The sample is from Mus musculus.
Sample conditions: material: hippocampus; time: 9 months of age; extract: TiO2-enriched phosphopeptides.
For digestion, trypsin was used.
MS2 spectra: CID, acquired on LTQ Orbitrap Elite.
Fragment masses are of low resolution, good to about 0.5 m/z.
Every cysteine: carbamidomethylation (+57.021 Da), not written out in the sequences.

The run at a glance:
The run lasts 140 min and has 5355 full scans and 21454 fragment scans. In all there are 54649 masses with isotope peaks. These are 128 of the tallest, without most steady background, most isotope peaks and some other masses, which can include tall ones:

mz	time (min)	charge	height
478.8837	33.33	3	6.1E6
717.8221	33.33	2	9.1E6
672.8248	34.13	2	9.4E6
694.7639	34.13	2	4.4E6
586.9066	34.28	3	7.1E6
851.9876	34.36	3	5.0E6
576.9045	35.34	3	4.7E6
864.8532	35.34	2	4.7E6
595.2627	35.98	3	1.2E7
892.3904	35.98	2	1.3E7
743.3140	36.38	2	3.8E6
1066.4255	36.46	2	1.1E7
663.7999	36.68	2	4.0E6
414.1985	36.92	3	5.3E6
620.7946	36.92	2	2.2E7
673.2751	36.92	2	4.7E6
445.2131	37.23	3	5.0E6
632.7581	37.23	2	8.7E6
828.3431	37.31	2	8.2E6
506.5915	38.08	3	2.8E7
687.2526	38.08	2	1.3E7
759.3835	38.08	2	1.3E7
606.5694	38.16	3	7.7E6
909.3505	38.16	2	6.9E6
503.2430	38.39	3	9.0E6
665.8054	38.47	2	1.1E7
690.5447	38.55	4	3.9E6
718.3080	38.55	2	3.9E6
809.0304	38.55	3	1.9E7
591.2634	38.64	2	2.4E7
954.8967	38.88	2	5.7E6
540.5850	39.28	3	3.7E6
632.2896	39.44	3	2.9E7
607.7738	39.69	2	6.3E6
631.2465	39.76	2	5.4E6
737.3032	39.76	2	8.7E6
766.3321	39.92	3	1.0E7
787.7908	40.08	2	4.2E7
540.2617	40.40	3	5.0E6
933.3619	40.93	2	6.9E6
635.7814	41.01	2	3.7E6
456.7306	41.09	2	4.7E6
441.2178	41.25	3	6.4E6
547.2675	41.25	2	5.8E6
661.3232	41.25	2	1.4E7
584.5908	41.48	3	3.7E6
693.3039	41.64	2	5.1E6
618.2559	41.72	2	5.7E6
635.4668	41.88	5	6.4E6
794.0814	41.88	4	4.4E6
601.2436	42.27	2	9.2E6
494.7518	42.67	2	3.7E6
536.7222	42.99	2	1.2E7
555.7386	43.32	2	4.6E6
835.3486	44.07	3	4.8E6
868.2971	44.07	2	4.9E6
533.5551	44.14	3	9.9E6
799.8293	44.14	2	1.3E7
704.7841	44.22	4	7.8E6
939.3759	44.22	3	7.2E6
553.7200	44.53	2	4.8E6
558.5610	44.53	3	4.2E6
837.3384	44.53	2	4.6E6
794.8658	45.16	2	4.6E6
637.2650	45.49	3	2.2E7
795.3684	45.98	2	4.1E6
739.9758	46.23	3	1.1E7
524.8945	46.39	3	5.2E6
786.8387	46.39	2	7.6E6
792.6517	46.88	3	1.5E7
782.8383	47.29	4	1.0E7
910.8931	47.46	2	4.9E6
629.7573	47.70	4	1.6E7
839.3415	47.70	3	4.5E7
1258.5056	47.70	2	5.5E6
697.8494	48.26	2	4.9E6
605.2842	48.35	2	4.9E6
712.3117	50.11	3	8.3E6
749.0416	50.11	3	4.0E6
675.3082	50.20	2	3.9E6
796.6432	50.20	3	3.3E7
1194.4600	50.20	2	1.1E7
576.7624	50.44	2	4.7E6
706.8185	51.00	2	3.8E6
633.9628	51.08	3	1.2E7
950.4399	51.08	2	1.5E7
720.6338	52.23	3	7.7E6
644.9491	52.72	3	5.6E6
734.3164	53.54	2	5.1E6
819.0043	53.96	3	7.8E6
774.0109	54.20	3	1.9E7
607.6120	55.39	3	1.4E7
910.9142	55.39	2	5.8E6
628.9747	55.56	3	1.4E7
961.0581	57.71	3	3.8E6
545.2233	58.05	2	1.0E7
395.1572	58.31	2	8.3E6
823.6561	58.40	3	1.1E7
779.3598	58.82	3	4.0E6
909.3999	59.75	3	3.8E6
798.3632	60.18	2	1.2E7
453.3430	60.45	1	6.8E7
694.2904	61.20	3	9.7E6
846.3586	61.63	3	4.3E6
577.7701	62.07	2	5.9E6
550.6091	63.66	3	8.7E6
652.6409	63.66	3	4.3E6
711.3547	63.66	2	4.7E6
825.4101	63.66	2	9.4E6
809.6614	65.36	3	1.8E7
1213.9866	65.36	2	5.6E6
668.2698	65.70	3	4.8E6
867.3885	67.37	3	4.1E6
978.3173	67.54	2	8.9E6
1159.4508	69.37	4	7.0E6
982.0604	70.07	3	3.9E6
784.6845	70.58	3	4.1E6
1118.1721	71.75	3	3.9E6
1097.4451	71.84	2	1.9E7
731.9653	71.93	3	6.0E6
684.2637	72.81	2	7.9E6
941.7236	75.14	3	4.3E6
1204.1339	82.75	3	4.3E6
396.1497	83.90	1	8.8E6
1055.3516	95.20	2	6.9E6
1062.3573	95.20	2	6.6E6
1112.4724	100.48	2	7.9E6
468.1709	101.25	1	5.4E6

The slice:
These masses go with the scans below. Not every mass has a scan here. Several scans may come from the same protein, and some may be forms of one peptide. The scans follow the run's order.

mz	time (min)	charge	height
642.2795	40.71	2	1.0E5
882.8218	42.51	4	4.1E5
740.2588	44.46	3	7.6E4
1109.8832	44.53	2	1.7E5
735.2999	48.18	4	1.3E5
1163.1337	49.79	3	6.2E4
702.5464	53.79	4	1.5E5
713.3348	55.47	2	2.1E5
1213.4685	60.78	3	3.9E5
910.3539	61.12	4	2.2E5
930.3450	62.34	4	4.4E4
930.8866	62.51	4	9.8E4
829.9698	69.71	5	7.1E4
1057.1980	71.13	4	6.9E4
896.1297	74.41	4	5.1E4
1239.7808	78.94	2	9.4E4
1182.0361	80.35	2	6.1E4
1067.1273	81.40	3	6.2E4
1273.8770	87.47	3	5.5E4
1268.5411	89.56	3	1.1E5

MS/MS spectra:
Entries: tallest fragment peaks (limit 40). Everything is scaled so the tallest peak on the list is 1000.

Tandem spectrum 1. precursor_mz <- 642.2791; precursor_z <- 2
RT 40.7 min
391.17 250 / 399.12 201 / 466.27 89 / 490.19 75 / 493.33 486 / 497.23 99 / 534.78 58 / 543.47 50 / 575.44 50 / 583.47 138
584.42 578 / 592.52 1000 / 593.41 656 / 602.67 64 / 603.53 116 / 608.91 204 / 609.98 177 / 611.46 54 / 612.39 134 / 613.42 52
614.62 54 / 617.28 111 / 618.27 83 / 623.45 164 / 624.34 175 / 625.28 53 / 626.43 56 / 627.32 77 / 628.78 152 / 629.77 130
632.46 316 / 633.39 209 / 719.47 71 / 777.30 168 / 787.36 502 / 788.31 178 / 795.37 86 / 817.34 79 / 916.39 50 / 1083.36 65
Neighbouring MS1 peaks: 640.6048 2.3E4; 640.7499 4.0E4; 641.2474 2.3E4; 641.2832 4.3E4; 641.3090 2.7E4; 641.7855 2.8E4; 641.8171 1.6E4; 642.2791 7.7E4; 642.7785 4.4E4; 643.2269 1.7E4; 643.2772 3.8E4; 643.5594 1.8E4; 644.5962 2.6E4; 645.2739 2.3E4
Top hit: VTS[Phospho]EPEAVSER (confidence 0.95)
Matched peaks: y3 391.17, b4-H3PO4 399.12, y4 490.19, y9-H3PO4++ 493.33, b4 497.23, y7 787.36, y7 13C 788.31, b8-H3PO4 795.37, y8 916.39, y9 1083.36

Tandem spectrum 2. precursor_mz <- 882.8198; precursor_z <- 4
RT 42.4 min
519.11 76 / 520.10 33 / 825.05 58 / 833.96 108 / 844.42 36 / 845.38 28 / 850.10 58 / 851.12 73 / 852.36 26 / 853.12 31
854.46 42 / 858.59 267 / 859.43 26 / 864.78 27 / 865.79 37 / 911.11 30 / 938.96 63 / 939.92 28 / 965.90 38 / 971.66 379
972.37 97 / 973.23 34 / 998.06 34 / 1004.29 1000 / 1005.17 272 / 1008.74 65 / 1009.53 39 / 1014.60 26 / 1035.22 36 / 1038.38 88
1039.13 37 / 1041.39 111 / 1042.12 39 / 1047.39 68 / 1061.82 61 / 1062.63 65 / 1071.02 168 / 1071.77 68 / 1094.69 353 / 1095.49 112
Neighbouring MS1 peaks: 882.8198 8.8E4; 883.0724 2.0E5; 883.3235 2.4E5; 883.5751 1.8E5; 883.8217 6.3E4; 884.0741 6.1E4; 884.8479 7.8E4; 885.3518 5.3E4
Top hit: SCAAEPEVEPEAHEGDGDKKGS[Phospho]AEGS[Phospho]S[Phospho]DEEGK (confidence 0.45); S[Phospho]CAAEPEVEPEAHEGDGDKKGSAEGS[Phospho]S[Phospho]DEEGK (confidence 0.10); S[Phospho]CAAEPEVEPEAHEGDGDKKGS[Phospho]AEGSS[Phospho]DEEGK (confidence 0.05); S[Phospho]CAAEPEVEPEAHEGDGDKKGS[Phospho]AEGS[Phospho]SDEEGK (confidence 0.05)
Matched peaks (best match): b5 519.11, b5 13C 520.10, b8 844.42, parent-H3PO4++++ 858.59, y26+++ or y27-H3PO4+++ 971.66, y27+++ 1004.29, y29-H3PO4+++ 1038.38, y28-H2O+++ or y28-NH3+++ 1041.39, y29+++ 1071.02, y30+++ 1094.69

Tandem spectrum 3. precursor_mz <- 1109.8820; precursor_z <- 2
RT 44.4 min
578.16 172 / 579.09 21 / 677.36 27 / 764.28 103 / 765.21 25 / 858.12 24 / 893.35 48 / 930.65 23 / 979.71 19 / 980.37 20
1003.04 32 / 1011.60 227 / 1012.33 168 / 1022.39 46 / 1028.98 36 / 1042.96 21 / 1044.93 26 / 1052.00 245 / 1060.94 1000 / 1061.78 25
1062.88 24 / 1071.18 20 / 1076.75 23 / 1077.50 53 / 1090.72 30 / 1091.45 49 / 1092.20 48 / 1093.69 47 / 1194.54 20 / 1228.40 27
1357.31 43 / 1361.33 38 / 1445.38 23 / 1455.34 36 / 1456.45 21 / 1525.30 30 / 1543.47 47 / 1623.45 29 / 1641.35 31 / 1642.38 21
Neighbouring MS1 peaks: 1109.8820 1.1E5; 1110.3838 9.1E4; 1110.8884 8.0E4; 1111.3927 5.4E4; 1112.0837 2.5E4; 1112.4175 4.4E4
Top hit: M[Oxidation]LAES[Phospho]DDS[Phospho]GDEESVSQTDK (confidence 0.90)
Matched peaks: y5 578.16, y5 13C 579.09, y6 677.36, y7 764.28, y7 13C 765.21, b7 858.12, y8 893.35, y9 1022.39, parent-H3PO4++ 1060.94, b11-H3PO4 1228.40, b12-H3PO4 1357.31, y12 1361.33, b12 1455.34, b12 13C 1456.45, b13-NH3 1525.30, b14-H3PO4 1543.47, b14-H2O 1623.45, b14 1641.35, b14 13C 1642.38

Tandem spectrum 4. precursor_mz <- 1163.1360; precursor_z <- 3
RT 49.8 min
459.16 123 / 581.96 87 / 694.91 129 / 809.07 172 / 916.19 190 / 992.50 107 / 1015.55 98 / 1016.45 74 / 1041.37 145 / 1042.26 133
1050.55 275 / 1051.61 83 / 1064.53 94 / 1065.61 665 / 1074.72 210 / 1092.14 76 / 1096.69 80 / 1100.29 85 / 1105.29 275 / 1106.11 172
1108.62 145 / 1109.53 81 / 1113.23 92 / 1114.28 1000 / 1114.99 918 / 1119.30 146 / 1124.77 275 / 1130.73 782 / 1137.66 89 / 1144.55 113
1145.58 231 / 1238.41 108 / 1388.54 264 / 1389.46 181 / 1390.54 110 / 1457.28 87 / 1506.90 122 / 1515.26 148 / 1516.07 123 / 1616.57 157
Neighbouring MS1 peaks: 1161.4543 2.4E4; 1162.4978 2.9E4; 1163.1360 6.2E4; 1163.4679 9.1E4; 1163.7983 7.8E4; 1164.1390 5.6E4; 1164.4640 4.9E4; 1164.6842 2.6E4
Top hit: AEDGTEDS[Phospho]EEEGKAETLGGNPEPCSETEPSQK (confidence 0.60); AEDGT[Phospho]EDSEEEGKAETLGGNPEPCSETEPSQK (confidence 0.30)
Matched peaks (best match): y4 459.16, y10++ 581.96, y12++ 694.91, y15++ 809.07, b20-H2O++ 1041.37, b20++ 1050.55, y9 1065.61, y30+++ 1096.69, y21++ 1108.62, b22-H3PO4++ 1114.28, parent-H3PO4+++ 1130.73, y10-H2O 1144.55, y12 1388.54, y12 13C 1389.46, b13 1457.28, b28++ 1515.26, y15 1616.57

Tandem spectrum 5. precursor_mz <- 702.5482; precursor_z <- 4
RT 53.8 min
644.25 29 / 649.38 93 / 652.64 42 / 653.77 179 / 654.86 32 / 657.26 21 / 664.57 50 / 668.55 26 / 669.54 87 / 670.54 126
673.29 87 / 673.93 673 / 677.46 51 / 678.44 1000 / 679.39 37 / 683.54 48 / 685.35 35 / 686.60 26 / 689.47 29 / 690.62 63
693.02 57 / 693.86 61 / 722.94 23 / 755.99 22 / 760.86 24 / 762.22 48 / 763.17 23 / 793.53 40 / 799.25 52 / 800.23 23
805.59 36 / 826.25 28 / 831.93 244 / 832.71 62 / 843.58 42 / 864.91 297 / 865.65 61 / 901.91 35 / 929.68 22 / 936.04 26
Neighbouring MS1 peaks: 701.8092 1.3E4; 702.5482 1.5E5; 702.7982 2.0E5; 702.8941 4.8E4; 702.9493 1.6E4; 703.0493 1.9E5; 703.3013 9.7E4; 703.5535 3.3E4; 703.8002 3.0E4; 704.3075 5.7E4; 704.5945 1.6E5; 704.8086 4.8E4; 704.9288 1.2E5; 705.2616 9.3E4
Top hit: NT[Phospho]VDLVNTHHLHS[Phospho]SSDDEDDRLK (confidence 0.15); NT[Phospho]VDLVNTHHLHSSS[Phospho]DDEDDRLK (confidence 0.15); NT[Phospho]VDLVNTHHLHSS[Phospho]SDDEDDRLK (confidence 0.15); NTVDLVNTHHLHS[Phospho]SS[Phospho]DDEDDRLK (confidence 0.10)
Matched peaks (best match): b11-H2O++ 653.77, y11++ 673.93, parent-H3PO4++++ 678.44

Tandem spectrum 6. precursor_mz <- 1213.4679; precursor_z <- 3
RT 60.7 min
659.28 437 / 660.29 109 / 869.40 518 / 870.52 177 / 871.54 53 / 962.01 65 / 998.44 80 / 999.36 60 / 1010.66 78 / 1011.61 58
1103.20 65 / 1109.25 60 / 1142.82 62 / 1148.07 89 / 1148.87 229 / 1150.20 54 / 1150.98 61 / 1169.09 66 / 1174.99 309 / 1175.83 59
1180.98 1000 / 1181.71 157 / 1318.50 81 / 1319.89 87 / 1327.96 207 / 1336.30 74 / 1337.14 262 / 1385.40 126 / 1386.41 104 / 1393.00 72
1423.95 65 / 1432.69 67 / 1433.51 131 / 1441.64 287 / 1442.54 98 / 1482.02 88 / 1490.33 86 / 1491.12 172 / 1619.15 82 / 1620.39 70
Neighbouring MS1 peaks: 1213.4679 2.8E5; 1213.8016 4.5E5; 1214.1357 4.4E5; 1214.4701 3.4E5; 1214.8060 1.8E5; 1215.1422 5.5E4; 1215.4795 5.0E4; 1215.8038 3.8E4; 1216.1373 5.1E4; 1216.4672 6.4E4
Top hit: SQSELDDQHDYDS[Phospho]VAS[Phospho]DEDTDQEPLPSAGATR (confidence 0.50); SQSELDDQHDYDSVAS[Phospho]DEDT[Phospho]DQEPLPSAGATR (confidence 0.20); SQSELDDQHDYDS[Phospho]VASDEDT[Phospho]DQEPLPSAGATR (confidence 0.15)
Matched peaks (best match): y7 659.28, y9 869.40, y9 13C 870.52, y10 998.44, y10 13C 999.36, b19++ 1148.87, b20-H3PO4++ 1150.20, parent-H3PO4+++ 1180.98, b11 1318.50, b23-H3PO4++ 1336.30, b23++ 1385.40, y25++ 1432.69, b12 1433.51, b25-H3PO4++ 1441.64

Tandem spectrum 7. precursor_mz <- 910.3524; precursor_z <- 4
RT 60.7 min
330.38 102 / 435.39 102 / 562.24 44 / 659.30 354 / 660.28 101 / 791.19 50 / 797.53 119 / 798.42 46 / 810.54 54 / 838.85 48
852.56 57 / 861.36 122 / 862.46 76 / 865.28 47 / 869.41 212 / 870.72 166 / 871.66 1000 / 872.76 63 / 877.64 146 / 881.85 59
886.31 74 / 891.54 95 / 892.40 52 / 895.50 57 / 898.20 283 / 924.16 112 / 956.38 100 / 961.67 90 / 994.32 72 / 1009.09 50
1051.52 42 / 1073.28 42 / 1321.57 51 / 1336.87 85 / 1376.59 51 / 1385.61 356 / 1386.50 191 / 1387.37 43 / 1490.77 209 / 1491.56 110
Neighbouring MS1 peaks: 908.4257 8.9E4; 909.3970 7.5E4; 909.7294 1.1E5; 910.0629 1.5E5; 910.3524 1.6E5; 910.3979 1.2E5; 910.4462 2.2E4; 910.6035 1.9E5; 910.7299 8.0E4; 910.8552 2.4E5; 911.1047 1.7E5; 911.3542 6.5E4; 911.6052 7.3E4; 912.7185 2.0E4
Top hit: SQSELDDQHDYDSVAS[Phospho]DEDT[Phospho]DQEPLPSAGATR (confidence 0.15); SQSELDDQHDYDS[Phospho]VAS[Phospho]DEDTDQEPLPSAGATR (confidence 0.10); SQSELDDQHDYDS[Phospho]VASDEDT[Phospho]DQEPLPSAGATR (confidence 0.05)
Matched peaks (best match): y7++ 330.38, y9++ 435.39, y6 562.24, y7 659.30, b14++ 810.54, y9-NH3 852.56, y9 869.41, b8-NH3 886.31, y16++ 891.54, b23-H3PO4++ 1336.87, b23-H2O++ 1376.59, b23++ 1385.61

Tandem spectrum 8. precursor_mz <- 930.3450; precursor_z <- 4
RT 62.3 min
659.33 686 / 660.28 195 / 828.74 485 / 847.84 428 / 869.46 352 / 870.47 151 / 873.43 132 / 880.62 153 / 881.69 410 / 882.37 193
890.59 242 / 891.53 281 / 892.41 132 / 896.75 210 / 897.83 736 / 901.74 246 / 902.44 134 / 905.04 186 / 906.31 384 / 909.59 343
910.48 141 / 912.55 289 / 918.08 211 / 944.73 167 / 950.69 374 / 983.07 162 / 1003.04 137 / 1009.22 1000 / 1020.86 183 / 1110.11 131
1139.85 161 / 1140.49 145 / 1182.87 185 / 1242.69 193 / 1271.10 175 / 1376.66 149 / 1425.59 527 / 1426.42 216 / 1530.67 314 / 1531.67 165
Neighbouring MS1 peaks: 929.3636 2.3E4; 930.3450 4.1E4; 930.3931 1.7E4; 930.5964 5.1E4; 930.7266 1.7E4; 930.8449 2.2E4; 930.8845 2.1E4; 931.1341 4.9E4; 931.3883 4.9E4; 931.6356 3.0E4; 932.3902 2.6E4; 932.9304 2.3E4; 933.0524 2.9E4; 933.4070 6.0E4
Top hit: unidentified

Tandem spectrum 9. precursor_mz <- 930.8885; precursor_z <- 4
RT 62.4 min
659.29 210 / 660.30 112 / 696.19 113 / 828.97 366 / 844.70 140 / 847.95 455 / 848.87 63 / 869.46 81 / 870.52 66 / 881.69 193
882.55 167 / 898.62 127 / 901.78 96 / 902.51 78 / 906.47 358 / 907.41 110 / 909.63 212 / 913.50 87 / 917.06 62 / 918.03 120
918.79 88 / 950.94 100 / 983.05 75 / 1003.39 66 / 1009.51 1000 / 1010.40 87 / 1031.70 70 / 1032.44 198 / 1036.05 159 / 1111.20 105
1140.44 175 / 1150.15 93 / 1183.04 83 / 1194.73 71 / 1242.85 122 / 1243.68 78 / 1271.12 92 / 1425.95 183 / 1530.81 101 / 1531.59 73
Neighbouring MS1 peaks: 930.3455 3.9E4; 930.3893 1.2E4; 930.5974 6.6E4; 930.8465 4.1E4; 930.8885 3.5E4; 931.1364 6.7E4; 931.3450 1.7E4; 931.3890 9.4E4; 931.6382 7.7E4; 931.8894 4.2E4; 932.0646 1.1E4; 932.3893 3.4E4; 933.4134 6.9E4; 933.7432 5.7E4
Top hit: NST[Phospho]PSEPDSGQGPPAEEEEGEEEAAKEEAEAQGVR (confidence 0.30); NS[Phospho]TPSEPDSGQGPPAEEEEGEEEAAKEEAEAQGVR (confidence 0.15); NSTPS[Phospho]EPDSGQGPPAEEEEGEEEAAKEEAEAQGVR (confidence 0.10)
Matched peaks (best match): y6 659.29, y6 13C 660.30, b6 696.19, y23+++ 828.97, y24+++ 847.95, parent-H3PO4++++ 906.47, y26+++ 909.63, y29+++ 1009.51, b23-H3PO4++ 1183.04, y23++ 1242.85, y24++ 1271.12

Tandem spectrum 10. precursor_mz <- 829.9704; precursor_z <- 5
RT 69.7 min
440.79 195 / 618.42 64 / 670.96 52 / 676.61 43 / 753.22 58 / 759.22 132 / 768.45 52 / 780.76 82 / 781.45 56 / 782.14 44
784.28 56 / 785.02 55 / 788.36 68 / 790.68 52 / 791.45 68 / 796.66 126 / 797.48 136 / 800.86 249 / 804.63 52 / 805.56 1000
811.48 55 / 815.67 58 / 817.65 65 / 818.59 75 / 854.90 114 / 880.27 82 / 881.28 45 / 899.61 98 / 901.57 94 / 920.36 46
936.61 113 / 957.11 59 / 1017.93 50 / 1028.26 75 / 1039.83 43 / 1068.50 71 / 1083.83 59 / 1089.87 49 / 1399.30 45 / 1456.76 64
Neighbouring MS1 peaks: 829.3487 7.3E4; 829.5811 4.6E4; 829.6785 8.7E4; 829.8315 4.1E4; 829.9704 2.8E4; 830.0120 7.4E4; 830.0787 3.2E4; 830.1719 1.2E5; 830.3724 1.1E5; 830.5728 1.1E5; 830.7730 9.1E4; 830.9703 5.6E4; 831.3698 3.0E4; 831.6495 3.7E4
Top hit: ASQPSPPAQEAGYSTLAQSYTPDHPSELPEEPSS[Phospho]PQER (confidence 0.45); ASQPSPPAQEAGYSTLAQSYTPDHPSELPEEPS[Phospho]SPQER (confidence 0.10)
Matched peaks (best match): y7++ 440.79, y10++ 618.42, y19+++ 759.22, y7 880.27, y7 13C 881.28, b19++ 936.61, y17-H3PO4++ 957.11, b20++ 1017.93, y27+++ 1028.26, b21++ 1068.50

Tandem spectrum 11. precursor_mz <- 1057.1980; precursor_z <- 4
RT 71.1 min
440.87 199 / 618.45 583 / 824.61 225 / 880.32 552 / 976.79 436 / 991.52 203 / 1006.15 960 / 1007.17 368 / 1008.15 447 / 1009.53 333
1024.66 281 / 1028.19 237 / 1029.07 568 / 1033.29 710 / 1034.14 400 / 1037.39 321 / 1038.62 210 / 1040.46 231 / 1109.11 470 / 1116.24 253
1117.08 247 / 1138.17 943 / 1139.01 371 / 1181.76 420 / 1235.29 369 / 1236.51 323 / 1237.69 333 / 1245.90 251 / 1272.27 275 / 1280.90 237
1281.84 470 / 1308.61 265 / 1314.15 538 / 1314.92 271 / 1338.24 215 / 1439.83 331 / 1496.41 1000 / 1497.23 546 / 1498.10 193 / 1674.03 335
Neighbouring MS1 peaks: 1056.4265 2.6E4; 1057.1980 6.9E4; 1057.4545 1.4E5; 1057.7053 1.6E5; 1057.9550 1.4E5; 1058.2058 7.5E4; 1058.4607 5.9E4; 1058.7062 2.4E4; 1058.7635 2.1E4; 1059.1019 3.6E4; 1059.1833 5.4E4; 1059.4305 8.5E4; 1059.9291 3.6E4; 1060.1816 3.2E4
Top hit: ASQPS[Phospho]PPAQEAGYSTLAQSYTPDHPSELPEEPSS[Phospho]PQER (confidence 0.45); AS[Phospho]QPSPPAQEAGYSTLAQSYTPDHPSELPEEPSS[Phospho]PQER (confidence 0.10); ASQPSPPAQEAGY[Phospho]STLAQSYTPDHPSELPEEPSS[Phospho]PQER (confidence 0.10); ASQPS[Phospho]PPAQEAGYSTLAQSYTPDHPSELPEEPS[Phospho]SPQER (confidence 0.05)
Matched peaks (best match): y7++ 440.87, y10++ 618.45, y7 880.32, b19++ 976.79, y17++ 1006.15, y27+++ 1028.19, y9-H3PO4 1040.46, y19++ or y9 1138.17, y20++ 1181.76, y10 1235.29, y21++ 1245.90, y22-H2O++ or y22-NH3++ 1272.27, y22++ 1280.90, y34+++ 1281.84, y35+++ 1314.15, b27++ 1439.83, b28++ 1496.41, b31++ 1674.03

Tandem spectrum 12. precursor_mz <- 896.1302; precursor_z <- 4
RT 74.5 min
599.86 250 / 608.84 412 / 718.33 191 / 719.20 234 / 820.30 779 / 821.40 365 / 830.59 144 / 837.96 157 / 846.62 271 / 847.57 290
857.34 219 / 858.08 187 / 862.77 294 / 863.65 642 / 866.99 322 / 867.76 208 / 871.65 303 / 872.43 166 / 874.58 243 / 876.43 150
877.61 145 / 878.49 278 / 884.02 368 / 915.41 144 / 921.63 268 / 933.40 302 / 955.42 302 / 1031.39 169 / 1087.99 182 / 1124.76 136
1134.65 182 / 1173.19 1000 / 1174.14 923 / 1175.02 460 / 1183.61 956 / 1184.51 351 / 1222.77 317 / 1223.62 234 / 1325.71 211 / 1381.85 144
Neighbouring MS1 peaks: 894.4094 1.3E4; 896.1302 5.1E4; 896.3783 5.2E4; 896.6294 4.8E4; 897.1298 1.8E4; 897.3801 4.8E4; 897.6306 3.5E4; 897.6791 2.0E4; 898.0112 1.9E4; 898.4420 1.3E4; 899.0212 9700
Top hit: GKET[Phospho]PEPLVEEGPQS[Phospho]PEGESQPWLTDDADQR (confidence 0.45); GKET[Phospho]PEPLVEEGPQSPEGES[Phospho]QPWLTDDADQR (confidence 0.10); GKETPEPLVEEGPQS[Phospho]PEGES[Phospho]QPWLTDDADQR (confidence 0.05)
Matched peaks (best match): y10++ 608.84, y6 719.20, y7 820.30, y7 13C 821.40, parent-H3PO4++++ 871.65, y8-H2O or b8-NH3 915.41, y8 933.40, b9 1031.39, b21-H3PO4++ 1134.65, b21++ 1183.61, y23++ 1325.71, b24++ or y25-H3PO4++ 1381.85

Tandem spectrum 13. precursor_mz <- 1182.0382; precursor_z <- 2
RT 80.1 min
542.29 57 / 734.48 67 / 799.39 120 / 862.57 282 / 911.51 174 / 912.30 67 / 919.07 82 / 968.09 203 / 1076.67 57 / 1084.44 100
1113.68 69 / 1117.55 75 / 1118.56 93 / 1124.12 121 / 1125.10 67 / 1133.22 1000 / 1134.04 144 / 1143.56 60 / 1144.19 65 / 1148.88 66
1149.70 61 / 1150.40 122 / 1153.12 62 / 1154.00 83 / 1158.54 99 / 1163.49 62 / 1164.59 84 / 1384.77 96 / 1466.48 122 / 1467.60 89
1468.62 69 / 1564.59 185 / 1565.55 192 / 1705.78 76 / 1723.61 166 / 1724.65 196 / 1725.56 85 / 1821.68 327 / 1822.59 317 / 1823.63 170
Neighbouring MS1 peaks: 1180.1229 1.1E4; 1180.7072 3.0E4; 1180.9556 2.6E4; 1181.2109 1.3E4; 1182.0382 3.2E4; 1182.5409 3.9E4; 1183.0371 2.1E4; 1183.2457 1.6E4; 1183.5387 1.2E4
Top hit: LSVEIPCPPPVS[Phospho]EADLSTDEK (confidence 0.40); LSVEIPCPPPVSEADLS[Phospho]TDEK (confidence 0.35); LSVEIPCPPPVSEADLST[Phospho]DEK (confidence 0.15)
Matched peaks (best match): b5 542.29, b7 799.39, y16-H3PO4++ or y15++ 862.57, y16++ 911.51, y17-H3PO4++ 919.07, y17++ 968.09, y20-H3PO4++ 1076.67, parent-H3PO4++ 1133.22, y14 1564.59, y14 13C 1565.55, y16-H3PO4 1723.61, y15 1724.65, y15 13C 1725.56, y16 1821.68, y16 13C 1822.59

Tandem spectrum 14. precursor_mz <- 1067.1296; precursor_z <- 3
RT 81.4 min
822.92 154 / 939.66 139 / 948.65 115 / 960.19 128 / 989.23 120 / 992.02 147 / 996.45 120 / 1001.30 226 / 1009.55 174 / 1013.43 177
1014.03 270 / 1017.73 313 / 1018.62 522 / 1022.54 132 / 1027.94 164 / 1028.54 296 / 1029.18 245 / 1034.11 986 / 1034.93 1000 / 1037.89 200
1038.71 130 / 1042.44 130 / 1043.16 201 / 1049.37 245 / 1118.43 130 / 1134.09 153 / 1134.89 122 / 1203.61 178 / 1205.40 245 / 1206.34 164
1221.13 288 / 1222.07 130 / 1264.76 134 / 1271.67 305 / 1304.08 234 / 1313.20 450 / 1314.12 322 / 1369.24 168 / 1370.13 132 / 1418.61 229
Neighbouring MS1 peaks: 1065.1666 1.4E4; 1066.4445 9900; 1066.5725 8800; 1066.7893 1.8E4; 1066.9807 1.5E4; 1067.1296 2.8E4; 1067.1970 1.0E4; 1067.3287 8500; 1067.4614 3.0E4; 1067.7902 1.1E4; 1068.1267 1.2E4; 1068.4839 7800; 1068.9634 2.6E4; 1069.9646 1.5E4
Top hit: YTVPLPSPVQDSENLS[Phospho]GESGSFYEGTDDK isolated at M+1 (confidence 0.40); YTVPLPS[Phospho]PVQDSENLSGESGSFYEGTDDK isolated at M+1 (confidence 0.25); YTVPLPSPVQDS[Phospho]ENLSGESGSFYEGTDDK isolated at M+1 (confidence 0.20)
Matched peaks (best match): b18-H3PO4++ 948.65, b19-H3PO4++ 992.02, y18++ 1001.30, parent-H3PO4+++ 1034.11, y10 1118.43, y11 1205.40, y11 13C 1206.34, y22++ 1221.13, y23++ 1264.76, y24++ 1313.20

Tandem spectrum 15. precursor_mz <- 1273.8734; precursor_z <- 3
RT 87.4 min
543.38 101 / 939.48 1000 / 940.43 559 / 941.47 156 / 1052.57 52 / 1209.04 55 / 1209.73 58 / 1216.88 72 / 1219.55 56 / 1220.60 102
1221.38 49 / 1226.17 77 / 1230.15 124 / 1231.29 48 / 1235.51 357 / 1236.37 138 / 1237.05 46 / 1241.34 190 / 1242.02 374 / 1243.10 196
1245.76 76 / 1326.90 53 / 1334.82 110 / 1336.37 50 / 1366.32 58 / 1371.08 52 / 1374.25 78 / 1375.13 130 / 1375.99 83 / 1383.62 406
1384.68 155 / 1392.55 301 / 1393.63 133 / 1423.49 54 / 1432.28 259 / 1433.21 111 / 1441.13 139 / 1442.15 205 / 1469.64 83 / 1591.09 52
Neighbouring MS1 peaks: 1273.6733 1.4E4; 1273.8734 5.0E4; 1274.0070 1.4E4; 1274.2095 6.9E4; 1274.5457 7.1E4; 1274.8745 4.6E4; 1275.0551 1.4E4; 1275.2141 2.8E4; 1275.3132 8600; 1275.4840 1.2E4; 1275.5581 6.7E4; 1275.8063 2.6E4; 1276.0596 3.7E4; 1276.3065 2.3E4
Top hit: GHDLS[Phospho]PLASDILTNTSGS[Phospho]M[Oxidation]DEGDDYLPPTTPAVEK (confidence 0.10); GHDLS[Phospho]PLASDILTNTS[Phospho]GSM[Oxidation]DEGDDYLPPTTPAVEK (confidence 0.10); GHDLS[Phospho]PLAS[Phospho]DILTNTSGSM[Oxidation]DEGDDYLPPTTPAVEK (confidence 0.10)
Matched peaks (best match): y5 543.38, y9 939.48, y9 13C 940.43, y10 1052.57, parent-H3PO4+++ 1241.34, b23++ 1245.76, y25++ 1374.25, b26-H3PO4++ 1392.55, b26++ 1441.13

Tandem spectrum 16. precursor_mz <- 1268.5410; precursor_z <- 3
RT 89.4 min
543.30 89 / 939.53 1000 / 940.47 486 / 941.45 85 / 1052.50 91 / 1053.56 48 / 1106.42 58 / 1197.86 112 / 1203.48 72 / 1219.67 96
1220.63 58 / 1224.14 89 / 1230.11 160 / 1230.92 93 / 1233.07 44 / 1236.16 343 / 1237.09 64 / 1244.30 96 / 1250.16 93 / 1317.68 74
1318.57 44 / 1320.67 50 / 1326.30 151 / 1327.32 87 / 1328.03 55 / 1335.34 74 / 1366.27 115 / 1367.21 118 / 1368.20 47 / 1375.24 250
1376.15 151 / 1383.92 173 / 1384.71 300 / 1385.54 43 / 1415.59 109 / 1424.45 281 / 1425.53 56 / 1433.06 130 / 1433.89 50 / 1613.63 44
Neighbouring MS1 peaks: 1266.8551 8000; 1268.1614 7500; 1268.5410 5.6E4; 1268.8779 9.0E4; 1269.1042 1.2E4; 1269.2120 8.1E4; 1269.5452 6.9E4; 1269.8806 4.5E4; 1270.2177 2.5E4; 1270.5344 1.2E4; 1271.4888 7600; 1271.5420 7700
Top hit: GHDLSPLASDILTNTS[Phospho]GS[Phospho]MDEGDDYLPPTTPAVEK (confidence 0.15); GHDLSPLASDILTNT[Phospho]SGS[Phospho]MDEGDDYLPPTTPAVEK (confidence 0.05); GHDLSPLASDILTNT[Phospho]S[Phospho]GSMDEGDDYLPPTTPAVEK (confidence 0.05); GHDLS[Phospho]PLASDILTNTSGS[Phospho]MDEGDDYLPPTTPAVEK (confidence 0.05)
Matched peaks (best match): y5 543.30, y9 939.53, y9 13C 940.47, y10 1052.50, y10 13C 1053.56, b11 1106.42, b12 1219.67, b12 13C 1220.63, parent-H3PO4+++ 1236.16, y23-H3PO4++ 1244.30, b13 1320.67, b25-H3PO4++ 1328.03, b26-H3PO4++ 1383.92, b26-H2O++ or b26-NH3++ 1424.45, b26++ or b27-H3PO4++ 1433.06, y15-H2O 1613.63

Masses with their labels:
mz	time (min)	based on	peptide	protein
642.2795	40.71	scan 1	VTS[Phospho]EPEAVSER	Map2
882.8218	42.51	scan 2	SCAAEPEVEPEAHEGDGDKKGS[Phospho]AEGS[Phospho]S[Phospho]DEEGK (only a guess)	Hdgf, if the peptide is right
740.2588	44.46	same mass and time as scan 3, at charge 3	M[Oxidation]LAES[Phospho]DDS[Phospho]GDEESVSQTDK	Osbp
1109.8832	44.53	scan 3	M[Oxidation]LAES[Phospho]DDS[Phospho]GDEESVSQTDK	Osbp
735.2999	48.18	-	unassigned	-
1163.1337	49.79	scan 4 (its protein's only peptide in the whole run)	AEDGTEDS[Phospho]EEEGKAETLGGNPEPCSETEPSQK (site uncertain)	Peak1 (rests on one peptide)
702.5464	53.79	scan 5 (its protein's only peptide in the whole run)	NT[Phospho]VDLVNTHHLHS[Phospho]SSDDEDDRLK (only a guess)	Ppp6r1, if the peptide is right (rests on one peptide)
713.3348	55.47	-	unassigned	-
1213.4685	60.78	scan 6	SQSELDDQHDYDS[Phospho]VAS[Phospho]DEDTDQEPLPSAGATR (only a guess)	Git1, if the peptide is right
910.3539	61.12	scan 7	SQSELDDQHDYDSVAS[Phospho]DEDT[Phospho]DQEPLPSAGATR (only a guess)	Git1, if the peptide is right
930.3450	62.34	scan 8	unassigned	-
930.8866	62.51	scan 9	NST[Phospho]PSEPDSGQGPPAEEEEGEEEAAKEEAEAQGVR (only a guess)	Hdgf, if the peptide is right
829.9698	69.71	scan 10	ASQPSPPAQEAGYSTLAQSYTPDHPSELPEEPSS[Phospho]PQER (only a guess)	Map2, if the peptide is right
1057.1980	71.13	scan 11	ASQPS[Phospho]PPAQEAGYSTLAQSYTPDHPSELPEEPSS[Phospho]PQER (only a guess)	Map2, if the peptide is right
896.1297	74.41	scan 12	GKET[Phospho]PEPLVEEGPQS[Phospho]PEGESQPWLTDDADQR (only a guess)	Cracd, if the peptide is right
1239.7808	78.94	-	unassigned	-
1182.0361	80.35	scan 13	LSVEIPCPPPVS[Phospho]EADLSTDEK (site uncertain)	Map2
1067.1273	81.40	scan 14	YTVPLPSPVQDSENLS[Phospho]GESGSFYEGTDDK isolated at M+1 (site uncertain)	Map2
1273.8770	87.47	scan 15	GHDLS[Phospho]PLASDILTNTSGS[Phospho]M[Oxidation]DEGDDYLPPTTPAVEK (only a guess)	Map2, if the peptide is right
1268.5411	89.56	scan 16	GHDLSPLASDILTNTS[Phospho]GS[Phospho]MDEGDDYLPPTTPAVEK (only a guess)	Map2, if the peptide is right

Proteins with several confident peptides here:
- Scans 1, 13 and 14: 3 peptides of Microtubule-associated protein 2 (Map2, P20357). These scans cover residues 518-528, 877-905 and 1175-1195 of its 1828 residues. Scans 10, 11, 15 and 16 may belong here too.